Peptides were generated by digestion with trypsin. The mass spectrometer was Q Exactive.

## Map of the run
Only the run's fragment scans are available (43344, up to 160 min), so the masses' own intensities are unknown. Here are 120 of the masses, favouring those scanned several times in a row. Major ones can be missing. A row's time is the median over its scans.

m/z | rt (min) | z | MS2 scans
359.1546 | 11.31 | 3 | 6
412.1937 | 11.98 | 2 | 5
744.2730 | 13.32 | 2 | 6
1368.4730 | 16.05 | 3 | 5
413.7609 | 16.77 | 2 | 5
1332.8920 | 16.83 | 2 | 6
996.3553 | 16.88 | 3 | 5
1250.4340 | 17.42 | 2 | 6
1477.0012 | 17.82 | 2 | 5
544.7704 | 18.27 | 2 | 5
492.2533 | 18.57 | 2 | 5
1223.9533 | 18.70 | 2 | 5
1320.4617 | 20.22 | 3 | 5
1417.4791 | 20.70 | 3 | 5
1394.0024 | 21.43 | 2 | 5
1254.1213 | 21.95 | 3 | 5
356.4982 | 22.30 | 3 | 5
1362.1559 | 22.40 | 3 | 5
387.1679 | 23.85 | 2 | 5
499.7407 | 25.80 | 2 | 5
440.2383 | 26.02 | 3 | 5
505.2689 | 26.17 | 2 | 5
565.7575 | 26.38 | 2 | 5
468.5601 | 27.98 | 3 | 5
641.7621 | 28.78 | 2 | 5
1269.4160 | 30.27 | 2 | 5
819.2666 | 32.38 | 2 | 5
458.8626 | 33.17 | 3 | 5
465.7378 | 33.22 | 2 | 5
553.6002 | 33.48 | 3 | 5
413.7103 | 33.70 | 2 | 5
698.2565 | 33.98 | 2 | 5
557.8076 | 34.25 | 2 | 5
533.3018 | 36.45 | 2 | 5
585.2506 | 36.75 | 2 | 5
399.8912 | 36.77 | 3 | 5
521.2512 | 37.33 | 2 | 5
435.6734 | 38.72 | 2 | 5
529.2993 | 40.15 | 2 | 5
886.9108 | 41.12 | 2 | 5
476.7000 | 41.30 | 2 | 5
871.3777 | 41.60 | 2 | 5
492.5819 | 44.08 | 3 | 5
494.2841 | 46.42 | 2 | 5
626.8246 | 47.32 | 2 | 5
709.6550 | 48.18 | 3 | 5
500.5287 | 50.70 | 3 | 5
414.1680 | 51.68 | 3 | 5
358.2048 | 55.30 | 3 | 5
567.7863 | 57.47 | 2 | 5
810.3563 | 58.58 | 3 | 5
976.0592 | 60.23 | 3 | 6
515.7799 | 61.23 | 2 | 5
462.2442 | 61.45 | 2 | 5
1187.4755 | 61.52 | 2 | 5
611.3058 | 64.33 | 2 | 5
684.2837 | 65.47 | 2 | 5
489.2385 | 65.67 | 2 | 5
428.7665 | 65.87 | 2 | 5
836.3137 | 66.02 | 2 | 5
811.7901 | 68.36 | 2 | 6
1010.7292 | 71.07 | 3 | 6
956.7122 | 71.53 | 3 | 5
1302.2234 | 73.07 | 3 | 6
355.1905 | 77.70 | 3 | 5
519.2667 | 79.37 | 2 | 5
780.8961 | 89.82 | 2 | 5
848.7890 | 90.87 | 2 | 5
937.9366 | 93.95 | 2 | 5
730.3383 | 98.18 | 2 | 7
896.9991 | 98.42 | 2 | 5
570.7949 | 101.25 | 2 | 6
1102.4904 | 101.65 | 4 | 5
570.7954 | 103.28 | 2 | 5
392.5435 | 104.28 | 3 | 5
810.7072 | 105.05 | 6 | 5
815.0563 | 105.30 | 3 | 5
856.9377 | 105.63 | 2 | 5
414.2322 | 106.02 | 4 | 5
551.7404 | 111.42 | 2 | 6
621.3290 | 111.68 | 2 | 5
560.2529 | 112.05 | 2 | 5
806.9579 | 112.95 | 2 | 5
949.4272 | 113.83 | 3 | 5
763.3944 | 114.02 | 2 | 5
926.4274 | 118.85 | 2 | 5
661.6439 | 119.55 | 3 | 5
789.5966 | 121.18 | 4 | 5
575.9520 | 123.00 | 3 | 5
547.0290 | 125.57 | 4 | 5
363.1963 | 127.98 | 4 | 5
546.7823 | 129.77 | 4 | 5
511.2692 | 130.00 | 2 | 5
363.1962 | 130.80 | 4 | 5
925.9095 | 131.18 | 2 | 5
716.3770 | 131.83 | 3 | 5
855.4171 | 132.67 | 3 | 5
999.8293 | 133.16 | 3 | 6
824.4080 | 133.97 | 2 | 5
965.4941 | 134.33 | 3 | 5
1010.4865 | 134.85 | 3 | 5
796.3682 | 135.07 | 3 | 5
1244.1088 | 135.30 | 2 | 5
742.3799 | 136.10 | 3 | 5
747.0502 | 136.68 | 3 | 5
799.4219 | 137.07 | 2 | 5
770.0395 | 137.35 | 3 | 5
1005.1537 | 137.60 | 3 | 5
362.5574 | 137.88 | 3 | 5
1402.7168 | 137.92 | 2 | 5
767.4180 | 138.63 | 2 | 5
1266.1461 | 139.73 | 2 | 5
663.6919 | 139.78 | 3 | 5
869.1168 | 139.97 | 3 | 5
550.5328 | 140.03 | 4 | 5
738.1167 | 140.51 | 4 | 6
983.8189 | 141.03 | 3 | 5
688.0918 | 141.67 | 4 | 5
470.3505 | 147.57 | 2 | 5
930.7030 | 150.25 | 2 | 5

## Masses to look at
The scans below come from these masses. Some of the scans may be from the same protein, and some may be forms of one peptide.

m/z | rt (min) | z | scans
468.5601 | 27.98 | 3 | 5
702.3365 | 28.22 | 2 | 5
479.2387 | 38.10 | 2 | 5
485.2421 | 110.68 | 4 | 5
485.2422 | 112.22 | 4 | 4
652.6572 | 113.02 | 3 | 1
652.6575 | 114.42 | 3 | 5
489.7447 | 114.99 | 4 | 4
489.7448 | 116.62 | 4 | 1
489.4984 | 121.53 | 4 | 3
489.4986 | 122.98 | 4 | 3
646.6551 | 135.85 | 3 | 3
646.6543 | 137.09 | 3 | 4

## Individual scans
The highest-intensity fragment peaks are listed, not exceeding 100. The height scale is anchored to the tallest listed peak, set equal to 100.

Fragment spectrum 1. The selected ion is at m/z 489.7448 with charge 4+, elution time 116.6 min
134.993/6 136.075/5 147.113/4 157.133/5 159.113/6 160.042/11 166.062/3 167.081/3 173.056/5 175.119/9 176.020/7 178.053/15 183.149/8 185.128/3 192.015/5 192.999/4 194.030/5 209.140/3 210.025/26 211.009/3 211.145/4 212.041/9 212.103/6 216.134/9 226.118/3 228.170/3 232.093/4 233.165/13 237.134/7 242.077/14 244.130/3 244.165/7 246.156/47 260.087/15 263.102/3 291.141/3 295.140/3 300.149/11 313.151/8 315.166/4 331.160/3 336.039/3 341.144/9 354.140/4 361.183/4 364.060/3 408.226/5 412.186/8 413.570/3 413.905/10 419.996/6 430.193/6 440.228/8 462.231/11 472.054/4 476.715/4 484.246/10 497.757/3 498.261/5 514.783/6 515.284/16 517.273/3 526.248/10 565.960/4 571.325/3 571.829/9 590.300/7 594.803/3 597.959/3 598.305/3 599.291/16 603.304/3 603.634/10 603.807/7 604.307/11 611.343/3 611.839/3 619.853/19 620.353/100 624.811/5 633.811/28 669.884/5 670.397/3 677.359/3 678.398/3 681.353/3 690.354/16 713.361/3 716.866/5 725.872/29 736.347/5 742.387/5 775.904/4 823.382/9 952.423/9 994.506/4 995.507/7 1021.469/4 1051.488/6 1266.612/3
Ranking:
* FN[Deamidated]GSVAISKVESHHTDAR, probability 98%
Explained peaks: [(175.119, "y(1)"), (246.156, "y(2)"), (361.183, "y(3)"), (462.231, "y(4)"), (599.291, "y(5)"), (300.149, "y(5)(2+)"), (736.347, "y(6)"), (823.382, "y(7)"), (952.423, "y(8)"), (476.715, "y(8)(2+)"), (1051.488, "y(9)"), (526.248, "y(9)(2+)"), (590.300, "y(10)(2+)"), (1266.612, "y(11)"), (633.811, "y(11)(2+)"), (725.872, "y(13)(2+)"), (484.246, "y(13)(3+)"), (517.273, "y(14)(3+)"), (603.634, "y(17)(3+)"), (263.102, "b(2)"), (291.141, "y(5)-18(2+)"), (624.811, "y(11)-18(2+)"), (681.353, "y(12)-18(2+)"), (716.866, "y(13)-18(2+)"), (226.118, "int. GSV-18"), (242.077, "int. N[Deamidated]GS-18"), (244.130, "int. GSV"), (260.087, "int. N[Deamidated]GS"), (315.166, "int. GSVA"), (354.140, "int. ESH")]

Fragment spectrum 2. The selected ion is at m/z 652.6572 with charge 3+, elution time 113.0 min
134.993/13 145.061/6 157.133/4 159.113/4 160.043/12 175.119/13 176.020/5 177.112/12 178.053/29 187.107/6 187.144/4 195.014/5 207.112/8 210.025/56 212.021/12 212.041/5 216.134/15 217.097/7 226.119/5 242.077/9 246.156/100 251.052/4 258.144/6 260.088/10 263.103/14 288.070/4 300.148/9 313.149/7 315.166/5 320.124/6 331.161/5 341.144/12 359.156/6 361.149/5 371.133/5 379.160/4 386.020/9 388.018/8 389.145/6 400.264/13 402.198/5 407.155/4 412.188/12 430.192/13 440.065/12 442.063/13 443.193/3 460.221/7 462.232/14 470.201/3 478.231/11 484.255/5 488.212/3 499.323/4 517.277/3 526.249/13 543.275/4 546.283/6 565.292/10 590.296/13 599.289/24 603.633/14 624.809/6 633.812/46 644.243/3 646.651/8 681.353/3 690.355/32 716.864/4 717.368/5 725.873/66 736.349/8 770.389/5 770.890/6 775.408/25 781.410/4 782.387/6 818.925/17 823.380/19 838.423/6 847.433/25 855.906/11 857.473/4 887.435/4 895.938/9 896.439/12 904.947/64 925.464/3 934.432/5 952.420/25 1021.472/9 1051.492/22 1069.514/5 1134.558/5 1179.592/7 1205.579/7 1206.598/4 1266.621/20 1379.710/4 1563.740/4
The same neutral mass as scan 1, in a different charge state, but 4 min earlier. The peaks in common include scan 1's y(8), y(9), y(9)(2+), y(10)(2+), y(11), y(11)(2+), y(13)(2+) and y(17)(3+).
Ranking:
* FN[Deamidated]GSVAISKVESHHTDAR, probability 99%
Explained peaks: [(175.119, "y(1)"), (246.156, "y(2)"), (462.232, "y(4)"), (599.289, "y(5)"), (300.148, "y(5)(2+)"), (736.349, "y(6)"), (823.380, "y(7)"), (952.420, "y(8)"), (1051.492, "y(9)"), (526.249, "y(9)(2+)"), (1179.592, "y(10)"), (590.296, "y(10)(2+)"), (1266.621, "y(11)"), (633.812, "y(11)(2+)"), (1379.710, "y(12)"), (725.873, "y(13)(2+)"), (775.408, "y(14)(2+)"), (818.925, "y(15)(2+)"), (546.283, "y(15)(3+)"), (847.433, "y(16)(2+)"), (565.292, "y(16)(3+)"), (904.947, "y(17)(2+)"), (603.633, "y(17)(3+)"), (263.103, "b(2)"), (320.124, "b(3)"), (407.155, "b(4)"), (855.906, "b(16)(2+)"), (624.809, "y(11)-18(2+)"), (681.353, "y(12)-18(2+)"), (716.864, "y(13)-18(2+)"), (838.423, "y(16)-18(2+)"), (895.938, "y(17)-18(2+)"), (896.439, "y(17)-17(2+)"), (389.145, "b(4)-18"), (488.212, "b(5)-18"), (379.160, "a(4)"), (646.651, "precursor-18(3+)"), (145.061, "int. GS"), (159.113, "int. SV-28"), (187.107, "int. SV"), (216.134, "int. SK"), (242.077, "int. N[Deamidated]GS-18"), (258.144, "int. SVA"), (260.088, "int. N[Deamidated]GS"), (315.166, "int. GSVA"), (359.156, "int. N[Deamidated]GSV"), (717.368, "y(13)-18(2+) 13C")]

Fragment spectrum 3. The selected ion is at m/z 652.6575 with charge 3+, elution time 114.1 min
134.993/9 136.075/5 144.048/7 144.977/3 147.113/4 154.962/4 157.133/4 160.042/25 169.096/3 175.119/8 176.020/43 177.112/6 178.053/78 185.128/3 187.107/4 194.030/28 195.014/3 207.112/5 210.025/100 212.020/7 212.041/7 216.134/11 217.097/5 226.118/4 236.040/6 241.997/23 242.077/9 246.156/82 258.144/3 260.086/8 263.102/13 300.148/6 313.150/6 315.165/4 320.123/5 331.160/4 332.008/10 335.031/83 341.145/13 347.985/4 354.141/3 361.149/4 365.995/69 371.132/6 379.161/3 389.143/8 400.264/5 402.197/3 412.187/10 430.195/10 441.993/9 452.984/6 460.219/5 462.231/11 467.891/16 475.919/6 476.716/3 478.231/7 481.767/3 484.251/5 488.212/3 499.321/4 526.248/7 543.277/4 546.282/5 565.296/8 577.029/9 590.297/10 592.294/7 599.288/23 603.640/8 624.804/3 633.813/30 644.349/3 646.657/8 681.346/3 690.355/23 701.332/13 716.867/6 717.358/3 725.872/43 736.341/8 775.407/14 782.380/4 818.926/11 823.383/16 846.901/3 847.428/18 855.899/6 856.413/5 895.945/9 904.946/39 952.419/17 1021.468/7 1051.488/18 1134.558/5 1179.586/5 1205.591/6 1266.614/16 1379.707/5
Same neutral mass as scan 1, at another charge, but 3 min earlier. Recurring here: that scan's y(8), y(8)(2+), y(9), y(9)(2+), y(10)(2+), y(11), y(11)(2+) and y(13)(2+).
Ranking:
* FN[Deamidated]GSVAISKVESHHTDAR, probability 99%
Explained peaks: [(175.119, "y(1)"), (246.156, "y(2)"), (462.231, "y(4)"), (599.288, "y(5)"), (300.148, "y(5)(2+)"), (736.341, "y(6)"), (823.383, "y(7)"), (952.419, "y(8)"), (476.716, "y(8)(2+)"), (1051.488, "y(9)"), (526.248, "y(9)(2+)"), (1179.586, "y(10)"), (590.297, "y(10)(2+)"), (1266.614, "y(11)"), (633.813, "y(11)(2+)"), (1379.707, "y(12)"), (725.872, "y(13)(2+)"), (775.407, "y(14)(2+)"), (818.926, "y(15)(2+)"), (546.282, "y(15)(3+)"), (847.428, "y(16)(2+)"), (904.946, "y(17)(2+)"), (263.102, "b(2)"), (320.123, "b(3)"), (855.899, "b(16)(2+)"), (624.804, "y(11)-18(2+)"), (681.346, "y(12)-18(2+)"), (716.867, "y(13)-18(2+)"), (717.358, "y(13)-17(2+)"), (895.945, "y(17)-18(2+)"), (389.143, "b(4)-18"), (488.212, "b(5)-18"), (846.901, "b(16)-18(2+)"), (646.657, "precursor-18(3+)"), (242.077, "int. N[Deamidated]GS-18"), (258.144, "int. SVA"), (260.086, "int. N[Deamidated]GS"), (315.165, "int. GSVA"), (354.141, "int. ESH")]

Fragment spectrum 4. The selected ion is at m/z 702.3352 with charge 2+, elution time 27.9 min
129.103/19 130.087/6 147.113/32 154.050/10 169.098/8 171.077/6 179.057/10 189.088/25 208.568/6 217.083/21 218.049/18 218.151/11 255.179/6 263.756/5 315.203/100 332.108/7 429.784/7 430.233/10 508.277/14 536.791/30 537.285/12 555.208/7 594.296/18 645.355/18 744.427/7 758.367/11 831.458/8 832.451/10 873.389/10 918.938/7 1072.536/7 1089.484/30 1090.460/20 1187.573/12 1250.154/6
Ranking:
* SEDGPSSVSKDPAK, probability 99%
Explained peaks: [(147.113, "y(1)"), (218.151, "y(2)"), (315.203, "y(3)"), (430.233, "y(4)"), (645.355, "y(6)"), (744.427, "y(7)"), (831.458, "y(8)"), (508.277, "y(10)(2+)"), (536.791, "y(11)(2+)"), (1187.573, "y(12)"), (594.296, "y(12)(2+)"), (217.083, "b(2)"), (332.108, "b(3)"), (1089.484, "b(11)"), (129.103, "y(1)-18"), (130.087, "y(1)-17"), (555.208, "b(6)-18"), (189.088, "a(2)"), (169.098, "int. PA")]

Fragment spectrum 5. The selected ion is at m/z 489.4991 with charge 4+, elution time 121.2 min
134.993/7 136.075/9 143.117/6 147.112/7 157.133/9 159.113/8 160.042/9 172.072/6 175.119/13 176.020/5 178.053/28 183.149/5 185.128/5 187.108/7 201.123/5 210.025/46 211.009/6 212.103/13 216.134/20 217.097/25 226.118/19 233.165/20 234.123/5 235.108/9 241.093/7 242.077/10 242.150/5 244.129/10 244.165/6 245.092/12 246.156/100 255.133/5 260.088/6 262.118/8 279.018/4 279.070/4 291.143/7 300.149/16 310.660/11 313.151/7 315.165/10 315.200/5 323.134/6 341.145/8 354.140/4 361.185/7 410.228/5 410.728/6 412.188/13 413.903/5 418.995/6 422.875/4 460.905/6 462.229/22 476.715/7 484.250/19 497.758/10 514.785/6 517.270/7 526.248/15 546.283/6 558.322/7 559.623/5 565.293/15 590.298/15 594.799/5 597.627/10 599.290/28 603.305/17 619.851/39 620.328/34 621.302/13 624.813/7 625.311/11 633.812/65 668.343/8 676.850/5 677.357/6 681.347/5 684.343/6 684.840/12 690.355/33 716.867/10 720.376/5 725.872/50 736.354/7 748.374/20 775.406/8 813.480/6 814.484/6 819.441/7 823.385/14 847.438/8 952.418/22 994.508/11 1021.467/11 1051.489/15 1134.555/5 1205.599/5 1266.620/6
Against scan 2, this peptide measures about 0.98 Da lighter. Recurring here: that scan's y(10)(2+), y(11), y(11)(2+), y(13)(2+), y(14)(2+), y(15)(3+), y(16)(2+) and y(16)(3+). Shifted by that mass, divided by the ion's charge: scan 2's b(2) to 262.118, y(17)(3+) to 603.305.
Ranking:
* FNGSVAISKVESHHTDAR, probability 99%
Explained peaks: [(175.119, "y(1)"), (246.156, "y(2)"), (361.185, "y(3)"), (462.229, "y(4)"), (599.290, "y(5)"), (300.149, "y(5)(2+)"), (736.354, "y(6)"), (823.385, "y(7)"), (412.188, "y(7)(2+)"), (952.418, "y(8)"), (476.715, "y(8)(2+)"), (1051.489, "y(9)"), (526.248, "y(9)(2+)"), (590.298, "y(10)(2+)"), (1266.620, "y(11)"), (633.812, "y(11)(2+)"), (422.875, "y(11)(3+)"), (690.355, "y(12)(2+)"), (725.872, "y(13)(2+)"), (484.250, "y(13)(3+)"), (775.406, "y(14)(2+)"), (517.270, "y(14)(3+)"), (546.283, "y(15)(3+)"), (847.438, "y(16)(2+)"), (565.293, "y(16)(3+)"), (603.305, "y(17)(3+)"), (262.118, "b(2)"), (624.813, "y(11)-18(2+)"), (681.347, "y(12)-18(2+)"), (716.867, "y(13)-18(2+)"), (245.092, "b(2)-17"), (234.123, "a(2)"), (291.143, "a(3)"), (157.133, "int. AI-28"), (159.113, "int. SV-28"), (172.072, "int. NG"), (185.128, "int. AI"), (187.108, "int. SV"), (201.123, "int. IS"), (216.134, "int. SK"), (226.118, "int. GSV-18"), (244.129, "int. GSV"), (315.165, "int. GSVA"), (315.200, "int. SKV"), (354.140, "int. ESH"), (625.311, "y(11)-18(2+) 13C")]

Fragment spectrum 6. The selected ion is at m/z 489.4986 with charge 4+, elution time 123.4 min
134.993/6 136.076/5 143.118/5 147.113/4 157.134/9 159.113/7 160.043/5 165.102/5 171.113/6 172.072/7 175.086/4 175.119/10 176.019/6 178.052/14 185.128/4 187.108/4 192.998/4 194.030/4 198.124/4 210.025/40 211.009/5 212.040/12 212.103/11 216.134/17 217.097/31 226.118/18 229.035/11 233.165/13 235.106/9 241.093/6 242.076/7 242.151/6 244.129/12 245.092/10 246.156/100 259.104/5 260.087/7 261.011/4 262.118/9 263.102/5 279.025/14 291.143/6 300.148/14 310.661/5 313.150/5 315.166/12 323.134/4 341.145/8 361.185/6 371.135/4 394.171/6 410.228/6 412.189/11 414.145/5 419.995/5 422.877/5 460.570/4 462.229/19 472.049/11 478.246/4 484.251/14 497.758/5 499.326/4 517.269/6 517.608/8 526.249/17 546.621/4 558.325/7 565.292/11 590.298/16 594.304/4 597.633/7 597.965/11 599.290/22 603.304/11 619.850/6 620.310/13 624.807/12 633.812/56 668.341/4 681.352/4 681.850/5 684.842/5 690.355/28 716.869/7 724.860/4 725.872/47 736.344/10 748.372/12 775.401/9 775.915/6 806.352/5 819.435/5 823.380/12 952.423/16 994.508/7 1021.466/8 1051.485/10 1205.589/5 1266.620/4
The same precursor as scan 5, but 2 min later. Recurring here: scan 5's y(11)(3+), y(12)(2+), y(13)(2+), y(13)(3+), y(14)(2+), y(14)(3+), y(16)(3+) and y(17)(3+).
Ranking:
* FNGSVAISKVESHHTDAR, probability 99%
Explained peaks: [(175.119, "y(1)"), (246.156, "y(2)"), (361.185, "y(3)"), (462.229, "y(4)"), (599.290, "y(5)"), (300.148, "y(5)(2+)"), (736.344, "y(6)"), (823.380, "y(7)"), (412.189, "y(7)(2+)"), (952.423, "y(8)"), (1051.485, "y(9)"), (526.249, "y(9)(2+)"), (590.298, "y(10)(2+)"), (1266.620, "y(11)"), (633.812, "y(11)(2+)"), (422.877, "y(11)(3+)"), (690.355, "y(12)(2+)"), (460.570, "y(12)(3+)"), (725.872, "y(13)(2+)"), (484.251, "y(13)(3+)"), (775.401, "y(14)(2+)"), (517.269, "y(14)(3+)"), (565.292, "y(16)(3+)"), (603.304, "y(17)(3+)"), (262.118, "b(2)"), (806.352, "y(7)-17"), (624.807, "y(11)-18(2+)"), (681.352, "y(12)-18(2+)"), (716.869, "y(13)-18(2+)"), (245.092, "b(2)-17"), (291.143, "a(3)"), (143.118, "int. VA-28"), (157.134, "int. AI-28"), (159.113, "int. SV-28"), (171.113, "int. VA"), (172.072, "int. NG"), (185.128, "int. AI"), (187.108, "int. SV"), (198.124, "int. SK-18"), (216.134, "int. SK"), (226.118, "int. GSV-18"), (241.093, "int. NGS-18"), (244.129, "int. GSV"), (259.104, "int. NGS"), (315.166, "int. GSVA"), (517.608, "y(14)(3+) 13C"), (681.850, "y(12)-18(2+) 13C")]

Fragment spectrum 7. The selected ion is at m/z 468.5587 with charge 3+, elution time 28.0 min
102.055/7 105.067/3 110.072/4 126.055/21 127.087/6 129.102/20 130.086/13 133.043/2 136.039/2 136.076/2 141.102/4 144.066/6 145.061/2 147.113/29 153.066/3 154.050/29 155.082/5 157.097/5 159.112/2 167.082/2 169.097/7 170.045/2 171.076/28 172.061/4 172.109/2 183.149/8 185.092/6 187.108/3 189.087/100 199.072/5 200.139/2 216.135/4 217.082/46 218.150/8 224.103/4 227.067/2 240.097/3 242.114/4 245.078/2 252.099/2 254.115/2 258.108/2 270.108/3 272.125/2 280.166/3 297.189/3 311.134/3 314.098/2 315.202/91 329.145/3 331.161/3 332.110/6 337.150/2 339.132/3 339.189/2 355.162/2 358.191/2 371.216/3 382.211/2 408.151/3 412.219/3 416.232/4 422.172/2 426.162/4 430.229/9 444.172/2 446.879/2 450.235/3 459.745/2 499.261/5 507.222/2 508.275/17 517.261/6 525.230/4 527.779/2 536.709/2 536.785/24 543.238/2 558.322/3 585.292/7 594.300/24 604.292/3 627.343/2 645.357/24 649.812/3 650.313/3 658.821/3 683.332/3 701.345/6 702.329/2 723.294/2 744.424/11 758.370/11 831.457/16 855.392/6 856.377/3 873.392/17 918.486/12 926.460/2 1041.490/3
Same neutral mass as scan 4, in a different charge state and at about the same time. Recurring here: scan 4's y(3), y(4), y(6), y(7), y(8), y(10)(2+), y(11)(2+) and y(12)(2+).
Ranking:
* SEDGPSSVSKDPAK, probability 99%
Explained peaks: [(147.113, "y(1)"), (218.150, "y(2)"), (315.202, "y(3)"), (430.229, "y(4)"), (558.322, "y(5)"), (645.357, "y(6)"), (744.424, "y(7)"), (831.457, "y(8)"), (416.232, "y(8)(2+)"), (918.486, "y(9)"), (459.745, "y(9)(2+)"), (508.275, "y(10)(2+)"), (536.785, "y(11)(2+)"), (358.191, "y(11)(3+)"), (594.300, "y(12)(2+)"), (658.821, "y(13)(2+)"), (217.082, "b(2)"), (332.110, "b(3)"), (129.102, "y(1)-18"), (130.086, "y(1)-17"), (200.139, "y(2)-18"), (412.219, "y(4)-18"), (627.343, "y(6)-18"), (527.779, "y(11)-18(2+)"), (585.292, "y(12)-18(2+)"), (649.812, "y(13)-18(2+)"), (650.313, "y(13)-17(2+)"), (199.072, "b(2)-18"), (314.098, "b(3)-18"), (189.087, "a(2)"), (127.087, "int. GP-28"), (141.102, "int. PA-28"), (155.082, "int. GP"), (157.097, "int. PS-28"), (159.112, "int. SV-28"), (167.082, "int. PS-18"), (169.097, "int. PA"), (185.092, "int. PS"), (187.108, "int. SV"), (216.135, "int. SK"), (224.103, "int. GPS-18"), (227.067, "int. ED-18"), (242.114, "int. GPS"), (245.078, "int. ED"), (254.115, "int. PSS-18"), (270.108, "int. DGP"), (272.125, "int. PSS"), (329.145, "int. GPSS"), (331.161, "int. SKD"), (102.055, "imm(E)")]

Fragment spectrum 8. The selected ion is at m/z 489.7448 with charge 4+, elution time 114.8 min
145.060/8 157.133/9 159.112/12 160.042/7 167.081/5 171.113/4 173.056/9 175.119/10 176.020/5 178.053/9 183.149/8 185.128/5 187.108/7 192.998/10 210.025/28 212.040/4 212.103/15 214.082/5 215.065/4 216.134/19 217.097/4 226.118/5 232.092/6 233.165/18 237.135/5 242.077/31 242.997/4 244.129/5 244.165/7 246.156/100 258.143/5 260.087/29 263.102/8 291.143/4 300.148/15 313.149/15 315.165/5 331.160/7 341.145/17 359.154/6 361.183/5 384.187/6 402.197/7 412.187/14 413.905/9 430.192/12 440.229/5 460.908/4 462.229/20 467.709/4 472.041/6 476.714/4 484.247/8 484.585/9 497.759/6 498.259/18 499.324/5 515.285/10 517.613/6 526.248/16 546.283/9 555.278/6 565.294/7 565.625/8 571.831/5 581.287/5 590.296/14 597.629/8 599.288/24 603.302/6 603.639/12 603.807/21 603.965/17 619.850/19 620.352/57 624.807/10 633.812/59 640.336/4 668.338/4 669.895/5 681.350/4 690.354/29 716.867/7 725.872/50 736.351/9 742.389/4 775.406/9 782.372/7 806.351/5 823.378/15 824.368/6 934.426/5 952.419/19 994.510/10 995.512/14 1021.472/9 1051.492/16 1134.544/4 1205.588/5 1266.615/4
The same precursor as scan 1, but 2 min earlier. Shared peaks include scan 1's y(9), y(9)(2+), y(10)(2+), y(11), y(11)(2+), y(13)(2+), y(13)(3+) and y(17)(3+).
Ranking:
* FN[Deamidated]GSVAISKVESHHTDAR, probability 98%
Explained peaks: [(175.119, "y(1)"), (246.156, "y(2)"), (361.183, "y(3)"), (462.229, "y(4)"), (599.288, "y(5)"), (300.148, "y(5)(2+)"), (736.351, "y(6)"), (823.378, "y(7)"), (952.419, "y(8)"), (476.714, "y(8)(2+)"), (1051.492, "y(9)"), (526.248, "y(9)(2+)"), (590.296, "y(10)(2+)"), (1266.615, "y(11)"), (633.812, "y(11)(2+)"), (725.872, "y(13)(2+)"), (484.247, "y(13)(3+)"), (775.406, "y(14)(2+)"), (546.283, "y(15)(3+)"), (565.294, "y(16)(3+)"), (603.639, "y(17)(3+)"), (263.102, "b(2)"), (291.143, "y(5)-18(2+)"), (806.351, "y(7)-17"), (467.709, "y(8)-18(2+)"), (624.807, "y(11)-18(2+)"), (681.350, "y(12)-18(2+)"), (716.867, "y(13)-18(2+)"), (145.060, "int. GS"), (157.133, "int. AI-28"), (159.112, "int. SV-28"), (171.113, "int. VA"), (173.056, "int. N[Deamidated]G"), (185.128, "int. AI"), (187.108, "int. SV"), (216.134, "int. SK"), (226.118, "int. GSV-18"), (242.077, "int. N[Deamidated]GS-18"), (244.129, "int. GSV"), (258.143, "int. SVA"), (260.087, "int. N[Deamidated]GS"), (315.165, "int. GSVA"), (359.154, "int. N[Deamidated]GSV"), (484.585, "y(13)(3+) 13C"), (565.625, "y(16)(3+) 13C")]

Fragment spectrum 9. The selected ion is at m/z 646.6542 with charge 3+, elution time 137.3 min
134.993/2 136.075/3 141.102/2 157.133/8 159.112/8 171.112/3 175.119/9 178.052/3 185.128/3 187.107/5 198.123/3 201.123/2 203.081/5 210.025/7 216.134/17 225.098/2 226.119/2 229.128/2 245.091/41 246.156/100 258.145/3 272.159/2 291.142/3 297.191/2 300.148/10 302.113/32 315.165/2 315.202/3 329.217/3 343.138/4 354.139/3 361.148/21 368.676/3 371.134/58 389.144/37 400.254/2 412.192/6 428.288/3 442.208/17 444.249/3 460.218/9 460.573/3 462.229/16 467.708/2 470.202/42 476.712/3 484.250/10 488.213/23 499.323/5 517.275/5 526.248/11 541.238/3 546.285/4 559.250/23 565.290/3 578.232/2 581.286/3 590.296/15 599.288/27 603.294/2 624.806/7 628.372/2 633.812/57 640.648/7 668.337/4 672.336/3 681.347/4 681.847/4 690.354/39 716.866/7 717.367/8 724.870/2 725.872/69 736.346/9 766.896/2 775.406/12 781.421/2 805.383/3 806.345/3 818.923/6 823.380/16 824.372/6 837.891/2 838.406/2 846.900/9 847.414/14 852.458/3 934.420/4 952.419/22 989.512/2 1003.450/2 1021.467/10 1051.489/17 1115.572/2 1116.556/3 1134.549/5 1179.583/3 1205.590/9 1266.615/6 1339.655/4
Relative to scan 6, this peptide measures about 17.02 Da lighter. The peaks in common include scan 6's y(9)(2+), y(10)(2+), y(11), y(11)(2+), y(12)(2+), y(13)(2+), y(14)(2+) and y(16)(3+). Shifted by that mass: scan 6's b(2) to 245.091.
Ranking:
* FN[Ammonia-loss]GSVAISKVESHHTDAR, probability 75%
Explained peaks: [(175.119, "y(1)"), (246.156, "y(2)"), (462.229, "y(4)"), (599.288, "y(5)"), (300.148, "y(5)(2+)"), (736.346, "y(6)"), (368.676, "y(6)(2+)"), (823.380, "y(7)"), (412.192, "y(7)(2+)"), (952.419, "y(8)"), (476.712, "y(8)(2+)"), (1051.489, "y(9)"), (526.248, "y(9)(2+)"), (1179.583, "y(10)"), (590.296, "y(10)(2+)"), (1266.615, "y(11)"), (633.812, "y(11)(2+)"), (690.354, "y(12)(2+)"), (725.872, "y(13)(2+)"), (775.406, "y(14)(2+)"), (818.923, "y(15)(2+)"), (546.285, "y(15)(3+)"), (565.290, "y(16)(3+)"), (245.091, "b(2)"), (302.113, "b(3)"), (389.144, "b(4)"), (488.213, "b(5)"), (559.250, "b(6)"), (672.336, "b(7)"), (1115.572, "b(11)"), (1339.655, "b(13)"), (846.900, "b(16)(2+)"), (229.128, "y(2)-17"), (291.142, "y(5)-18(2+)"), (806.345, "y(7)-17"), (467.708, "y(8)-18(2+)"), (624.806, "y(11)-18(2+)"), (681.347, "y(12)-18(2+)"), (716.866, "y(13)-18(2+)"), (766.896, "y(14)-17(2+)"), (371.134, "b(4)-18"), (470.202, "b(5)-18"), (541.238, "b(6)-18"), (837.891, "b(16)-18(2+)"), (361.148, "a(4)"), (460.218, "a(5)"), (640.648, "precursor-18(3+)"), (157.133, "int. AI-28"), (159.112, "int. SV-28"), (171.112, "int. VA"), (185.128, "int. AI"), (187.107, "int. SV"), (198.123, "int. SK-18"), (201.123, "int. IS"), (216.134, "int. SK"), (225.098, "int. SH"), (258.145, "int. SVA"), (272.159, "int. AIS"), (297.191, "int. SKV-18"), (315.165, "int. GSVA"), (315.202, "int. SKV"), (329.217, "int. ISK"), (354.139, "int. ESH"), (400.254, "int. AISK"), (428.288, "int. ISKV"), (681.847, "y(12)-18(2+) 13C"), (717.367, "y(13)-18(2+) 13C")]

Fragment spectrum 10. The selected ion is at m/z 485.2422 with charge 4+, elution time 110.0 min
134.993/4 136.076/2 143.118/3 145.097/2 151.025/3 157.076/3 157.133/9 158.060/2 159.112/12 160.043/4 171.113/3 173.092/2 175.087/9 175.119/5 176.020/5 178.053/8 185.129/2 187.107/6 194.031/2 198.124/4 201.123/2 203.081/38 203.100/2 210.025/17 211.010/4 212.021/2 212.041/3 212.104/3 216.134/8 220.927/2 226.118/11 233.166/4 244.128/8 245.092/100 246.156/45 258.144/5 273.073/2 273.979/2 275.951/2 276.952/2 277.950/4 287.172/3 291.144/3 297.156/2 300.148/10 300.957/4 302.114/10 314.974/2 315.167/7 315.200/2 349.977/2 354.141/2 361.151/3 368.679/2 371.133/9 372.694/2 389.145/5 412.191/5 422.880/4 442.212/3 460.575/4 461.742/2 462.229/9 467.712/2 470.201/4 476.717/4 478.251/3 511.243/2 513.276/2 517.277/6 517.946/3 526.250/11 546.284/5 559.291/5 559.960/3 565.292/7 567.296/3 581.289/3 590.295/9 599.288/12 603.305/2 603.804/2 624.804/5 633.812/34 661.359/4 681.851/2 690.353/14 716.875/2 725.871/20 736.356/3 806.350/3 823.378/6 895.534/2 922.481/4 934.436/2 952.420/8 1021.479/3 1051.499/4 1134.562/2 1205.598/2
Against scan 6, the neutral mass is about 17.03 Da lighter. Recurring here: scan 6's y(10)(2+), y(11)(2+), y(11)(3+), y(12)(2+), y(12)(3+), y(13)(2+), y(14)(3+) and y(16)(3+). Shifted by that mass: that scan's b(2) to 245.092.
Ranking:
* FN[Ammonia-loss]GSVAISKVESHHTDAR, probability 75%
Explained peaks: [(175.119, "y(1)"), (246.156, "y(2)"), (462.229, "y(4)"), (599.288, "y(5)"), (300.148, "y(5)(2+)"), (368.679, "y(6)(2+)"), (823.378, "y(7)"), (412.191, "y(7)(2+)"), (952.420, "y(8)"), (476.717, "y(8)(2+)"), (1051.499, "y(9)"), (526.250, "y(9)(2+)"), (590.295, "y(10)(2+)"), (633.812, "y(11)(2+)"), (422.880, "y(11)(3+)"), (690.353, "y(12)(2+)"), (460.575, "y(12)(3+)"), (725.871, "y(13)(2+)"), (517.277, "y(14)(3+)"), (546.284, "y(15)(3+)"), (565.292, "y(16)(3+)"), (245.092, "b(2)"), (302.114, "b(3)"), (389.145, "b(4)"), (291.144, "y(5)-18(2+)"), (806.350, "y(7)-17"), (467.712, "y(8)-18(2+)"), (624.804, "y(11)-18(2+)"), (371.133, "b(4)-18"), (470.201, "b(5)-18"), (361.151, "a(4)"), (143.118, "int. VA-28"), (157.133, "int. AI-28"), (159.112, "int. SV-28"), (171.113, "int. VA"), (185.129, "int. AI"), (187.107, "int. SV"), (198.124, "int. SK-18"), (201.123, "int. IS"), (216.134, "int. SK"), (226.118, "int. GSV-18"), (244.128, "int. GSV"), (258.144, "int. SVA"), (315.167, "int. GSVA"), (315.200, "int. SKV"), (354.141, "int. ESH")]

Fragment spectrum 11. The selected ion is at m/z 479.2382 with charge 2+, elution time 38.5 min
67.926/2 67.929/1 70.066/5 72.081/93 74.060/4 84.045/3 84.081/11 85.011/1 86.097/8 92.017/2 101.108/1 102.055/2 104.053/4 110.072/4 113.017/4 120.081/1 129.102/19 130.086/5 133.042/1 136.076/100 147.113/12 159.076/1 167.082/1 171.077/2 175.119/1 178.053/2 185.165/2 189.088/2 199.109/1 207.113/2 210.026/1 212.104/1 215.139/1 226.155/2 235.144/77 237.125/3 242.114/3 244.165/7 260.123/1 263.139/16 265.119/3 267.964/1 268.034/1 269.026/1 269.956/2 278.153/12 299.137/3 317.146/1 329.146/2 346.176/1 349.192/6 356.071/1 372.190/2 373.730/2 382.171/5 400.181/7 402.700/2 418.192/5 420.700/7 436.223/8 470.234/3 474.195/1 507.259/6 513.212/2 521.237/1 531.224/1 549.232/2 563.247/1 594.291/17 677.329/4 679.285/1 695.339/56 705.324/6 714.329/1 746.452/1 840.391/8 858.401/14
Ranking:
* VYTSASAMK, probability 99%
Explained peaks: [(147.113, "y(1)"), (278.153, "y(2)"), (349.192, "y(3)"), (436.223, "y(4)"), (507.259, "y(5)"), (594.291, "y(6)"), (695.339, "y(7)"), (858.401, "y(8)"), (263.139, "b(2)"), (129.102, "y(1)-18"), (130.086, "y(1)-17"), (677.329, "y(7)-18"), (840.391, "y(8)-18"), (420.700, "y(8)-18(2+)"), (346.176, "b(3)-18"), (235.144, "a(2)"), (470.234, "precursor-18(2+)"), (159.076, "int. SA"), (171.077, "int. TS-18"), (189.088, "int. TS"), (237.125, "int. YT-28"), (242.114, "int. TSA-18"), (260.123, "int. TSA"), (265.119, "int. YT"), (317.146, "int. SASA"), (72.081, "imm(V)"), (74.060, "imm(T)"), (84.081, "imm(K-17)"), (101.108, "imm(K)"), (104.053, "imm(M)"), (136.076, "imm(Y)")]

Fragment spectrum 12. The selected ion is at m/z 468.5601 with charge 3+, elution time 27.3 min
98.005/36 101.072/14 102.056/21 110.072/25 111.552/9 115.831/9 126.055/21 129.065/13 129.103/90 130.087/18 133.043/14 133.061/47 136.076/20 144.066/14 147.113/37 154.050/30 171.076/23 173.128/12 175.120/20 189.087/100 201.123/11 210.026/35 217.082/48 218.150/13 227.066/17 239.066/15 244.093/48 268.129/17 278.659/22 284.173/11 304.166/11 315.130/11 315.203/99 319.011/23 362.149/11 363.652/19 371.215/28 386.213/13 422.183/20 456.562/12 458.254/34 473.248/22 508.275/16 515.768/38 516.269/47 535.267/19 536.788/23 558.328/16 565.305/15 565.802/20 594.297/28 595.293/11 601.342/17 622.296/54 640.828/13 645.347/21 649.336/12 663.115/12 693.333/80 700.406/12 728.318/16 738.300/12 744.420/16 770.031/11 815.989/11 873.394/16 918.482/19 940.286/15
The same neutral mass as scan 4, at another charge. The peaks in common include that scan's y(1), y(2), y(3), y(6), y(7), y(10)(2+), y(11)(2+) and y(12)(2+).
Ranking:
* SEDGPSSVSKDPAK, probability 99%
Explained peaks: [(147.113, "y(1)"), (218.150, "y(2)"), (315.203, "y(3)"), (558.328, "y(5)"), (645.347, "y(6)"), (744.420, "y(7)"), (918.482, "y(9)"), (508.275, "y(10)(2+)"), (536.788, "y(11)(2+)"), (594.297, "y(12)(2+)"), (217.082, "b(2)"), (129.103, "y(1)-18"), (130.087, "y(1)-17"), (201.123, "y(2)-17"), (189.087, "a(2)"), (102.056, "imm(E)")]

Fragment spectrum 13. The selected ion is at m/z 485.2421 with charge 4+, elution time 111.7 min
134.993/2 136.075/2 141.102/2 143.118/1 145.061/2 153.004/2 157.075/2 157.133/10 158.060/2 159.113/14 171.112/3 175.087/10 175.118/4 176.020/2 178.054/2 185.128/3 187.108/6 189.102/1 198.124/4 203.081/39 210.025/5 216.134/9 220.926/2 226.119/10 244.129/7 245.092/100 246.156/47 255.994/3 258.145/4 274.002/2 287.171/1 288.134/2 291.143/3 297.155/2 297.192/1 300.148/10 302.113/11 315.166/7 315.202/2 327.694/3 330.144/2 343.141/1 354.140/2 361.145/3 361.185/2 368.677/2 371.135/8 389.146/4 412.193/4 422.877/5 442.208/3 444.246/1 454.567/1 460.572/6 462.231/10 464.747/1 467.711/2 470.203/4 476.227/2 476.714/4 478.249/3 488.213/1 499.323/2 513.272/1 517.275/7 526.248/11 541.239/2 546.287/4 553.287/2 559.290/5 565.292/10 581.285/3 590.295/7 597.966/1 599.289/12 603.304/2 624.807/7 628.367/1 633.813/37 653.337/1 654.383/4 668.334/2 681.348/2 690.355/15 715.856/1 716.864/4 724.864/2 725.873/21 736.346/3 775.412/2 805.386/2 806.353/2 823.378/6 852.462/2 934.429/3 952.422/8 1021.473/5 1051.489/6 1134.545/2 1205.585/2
Relative to scan 6, this peptide measures about 17.03 Da lighter. Recurring here: scan 6's y(11)(2+), y(11)(3+), y(12)(2+), y(12)(3+), y(13)(2+), y(14)(2+), y(14)(3+) and y(16)(3+). Moved by the same mass: that scan's b(2) to 245.092.
Ranking:
* FN[Ammonia-loss]GSVAISKVESHHTDAR, probability 75%
Explained peaks: [(175.118, "y(1)"), (246.156, "y(2)"), (361.185, "y(3)"), (462.231, "y(4)"), (599.289, "y(5)"), (300.148, "y(5)(2+)"), (736.346, "y(6)"), (368.677, "y(6)(2+)"), (823.378, "y(7)"), (412.193, "y(7)(2+)"), (952.422, "y(8)"), (476.714, "y(8)(2+)"), (1051.489, "y(9)"), (526.248, "y(9)(2+)"), (590.295, "y(10)(2+)"), (633.813, "y(11)(2+)"), (422.877, "y(11)(3+)"), (690.355, "y(12)(2+)"), (460.572, "y(12)(3+)"), (725.873, "y(13)(2+)"), (775.412, "y(14)(2+)"), (517.275, "y(14)(3+)"), (546.287, "y(15)(3+)"), (565.292, "y(16)(3+)"), (245.092, "b(2)"), (302.113, "b(3)"), (389.146, "b(4)"), (488.213, "b(5)"), (291.143, "y(5)-18(2+)"), (806.353, "y(7)-17"), (467.711, "y(8)-18(2+)"), (624.807, "y(11)-18(2+)"), (681.348, "y(12)-18(2+)"), (716.864, "y(13)-18(2+)"), (371.135, "b(4)-18"), (470.203, "b(5)-18"), (541.239, "b(6)-18"), (143.118, "int. VA-28"), (145.061, "int. GS"), (157.133, "int. AI-28"), (159.113, "int. SV-28"), (171.112, "int. VA"), (185.128, "int. AI"), (187.108, "int. SV"), (198.124, "int. SK-18"), (216.134, "int. SK"), (226.119, "int. GSV-18"), (244.129, "int. GSV"), (258.145, "int. SVA"), (297.192, "int. SKV-18"), (315.166, "int. GSVA"), (315.202, "int. SKV"), (354.140, "int. ESH"), (444.246, "int. SKVE")]

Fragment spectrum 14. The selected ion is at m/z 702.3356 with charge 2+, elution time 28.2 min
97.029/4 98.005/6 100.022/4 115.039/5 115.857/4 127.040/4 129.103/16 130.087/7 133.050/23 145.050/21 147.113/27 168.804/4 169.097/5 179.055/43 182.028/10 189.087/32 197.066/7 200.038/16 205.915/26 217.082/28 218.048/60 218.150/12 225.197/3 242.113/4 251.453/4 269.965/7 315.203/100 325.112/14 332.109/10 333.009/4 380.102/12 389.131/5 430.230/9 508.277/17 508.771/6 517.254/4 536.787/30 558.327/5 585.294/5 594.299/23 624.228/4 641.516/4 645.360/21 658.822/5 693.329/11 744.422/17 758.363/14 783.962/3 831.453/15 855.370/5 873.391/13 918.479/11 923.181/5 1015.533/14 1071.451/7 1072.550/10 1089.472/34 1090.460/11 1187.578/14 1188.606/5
The same precursor as scan 4 and at about the same time. Shared peaks include scan 4's y(3), y(4), y(6), y(7), y(8), y(10)(2+), y(11)(2+) and y(12)(2+).
Ranking:
* SEDGPSSVSKDPAK, probability 99%
Explained peaks: [(147.113, "y(1)"), (218.150, "y(2)"), (315.203, "y(3)"), (430.230, "y(4)"), (558.327, "y(5)"), (645.360, "y(6)"), (744.422, "y(7)"), (831.453, "y(8)"), (1015.533, "y(10)"), (508.277, "y(10)(2+)"), (536.787, "y(11)(2+)"), (594.299, "y(12)(2+)"), (658.822, "y(13)(2+)"), (217.082, "b(2)"), (332.109, "b(3)"), (389.131, "b(4)"), (1089.472, "b(11)"), (129.103, "y(1)-18"), (130.087, "y(1)-17"), (585.294, "y(12)-18(2+)"), (1071.451, "b(11)-18"), (189.087, "a(2)"), (693.329, "precursor-18(2+)"), (169.097, "int. PA"), (242.113, "int. GPS")]

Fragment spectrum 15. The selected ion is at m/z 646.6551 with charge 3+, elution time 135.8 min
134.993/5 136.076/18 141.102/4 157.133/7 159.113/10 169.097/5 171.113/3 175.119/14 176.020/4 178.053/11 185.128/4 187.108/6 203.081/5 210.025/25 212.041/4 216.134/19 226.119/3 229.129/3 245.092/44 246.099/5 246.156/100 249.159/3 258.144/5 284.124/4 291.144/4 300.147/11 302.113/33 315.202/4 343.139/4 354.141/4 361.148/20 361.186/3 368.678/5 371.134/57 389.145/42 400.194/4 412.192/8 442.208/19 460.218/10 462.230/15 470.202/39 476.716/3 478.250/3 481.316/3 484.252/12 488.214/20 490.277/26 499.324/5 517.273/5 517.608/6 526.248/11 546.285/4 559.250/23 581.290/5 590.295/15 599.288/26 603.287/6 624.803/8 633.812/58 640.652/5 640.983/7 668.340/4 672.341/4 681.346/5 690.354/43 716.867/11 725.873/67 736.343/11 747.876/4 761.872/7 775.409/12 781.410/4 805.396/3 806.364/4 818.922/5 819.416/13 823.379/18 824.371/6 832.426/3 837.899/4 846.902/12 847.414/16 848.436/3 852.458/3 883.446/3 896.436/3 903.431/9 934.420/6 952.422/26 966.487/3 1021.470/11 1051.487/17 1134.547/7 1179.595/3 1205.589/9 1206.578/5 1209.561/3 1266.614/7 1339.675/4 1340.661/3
Relative to scan 6, the neutral mass is about 17.02 Da lighter. Shared peaks include scan 6's y(9), y(9)(2+), y(10)(2+), y(11), y(11)(2+), y(12)(2+), y(13)(2+) and y(14)(2+). Shifted by that mass: scan 6's b(2) to 245.092.
Ranking:
* FN[Ammonia-loss]GSVAISKVESHHTDAR, probability 75%
Explained peaks: [(175.119, "y(1)"), (246.156, "y(2)"), (361.186, "y(3)"), (462.230, "y(4)"), (599.288, "y(5)"), (300.147, "y(5)(2+)"), (736.343, "y(6)"), (368.678, "y(6)(2+)"), (823.379, "y(7)"), (412.192, "y(7)(2+)"), (952.422, "y(8)"), (476.716, "y(8)(2+)"), (1051.487, "y(9)"), (526.248, "y(9)(2+)"), (1179.595, "y(10)"), (590.295, "y(10)(2+)"), (1266.614, "y(11)"), (633.812, "y(11)(2+)"), (690.354, "y(12)(2+)"), (725.873, "y(13)(2+)"), (775.409, "y(14)(2+)"), (818.922, "y(15)(2+)"), (546.285, "y(15)(3+)"), (245.092, "b(2)"), (302.113, "b(3)"), (389.145, "b(4)"), (488.214, "b(5)"), (559.250, "b(6)"), (672.341, "b(7)"), (846.902, "b(16)(2+)"), (229.129, "y(2)-17"), (291.144, "y(5)-18(2+)"), (624.803, "y(11)-18(2+)"), (681.346, "y(12)-18(2+)"), (716.867, "y(13)-18(2+)"), (371.134, "b(4)-18"), (470.202, "b(5)-18"), (837.899, "b(16)-18(2+)"), (361.148, "a(4)"), (460.218, "a(5)"), (640.652, "precursor-18(3+)"), (640.983, "precursor-17(3+)"), (157.133, "int. AI-28"), (159.113, "int. SV-28"), (169.097, "int. SV-18"), (171.113, "int. VA"), (185.128, "int. AI"), (187.108, "int. SV"), (216.134, "int. SK"), (258.144, "int. SVA"), (315.202, "int. SKV"), (354.141, "int. ESH")]

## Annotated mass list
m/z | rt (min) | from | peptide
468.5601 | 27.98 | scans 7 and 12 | SEDGPSSVSKDPAK
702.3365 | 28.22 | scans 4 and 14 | SEDGPSSVSKDPAK
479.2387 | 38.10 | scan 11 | VYTSASAMK
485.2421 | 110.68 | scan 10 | FN[Ammonia-loss]GSVAISKVESHHTDAR (uncertain)
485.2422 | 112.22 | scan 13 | FN[Ammonia-loss]GSVAISKVESHHTDAR (uncertain)
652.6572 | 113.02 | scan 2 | FN[Deamidated]GSVAISKVESHHTDAR
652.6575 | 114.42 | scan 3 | FN[Deamidated]GSVAISKVESHHTDAR
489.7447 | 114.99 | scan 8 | FN[Deamidated]GSVAISKVESHHTDAR
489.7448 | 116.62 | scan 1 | FN[Deamidated]GSVAISKVESHHTDAR
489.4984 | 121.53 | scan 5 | FNGSVAISKVESHHTDAR
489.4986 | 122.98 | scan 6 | FNGSVAISKVESHHTDAR
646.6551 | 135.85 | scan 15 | FN[Ammonia-loss]GSVAISKVESHHTDAR (uncertain)
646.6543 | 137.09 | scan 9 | FN[Ammonia-loss]GSVAISKVESHHTDAR (uncertain)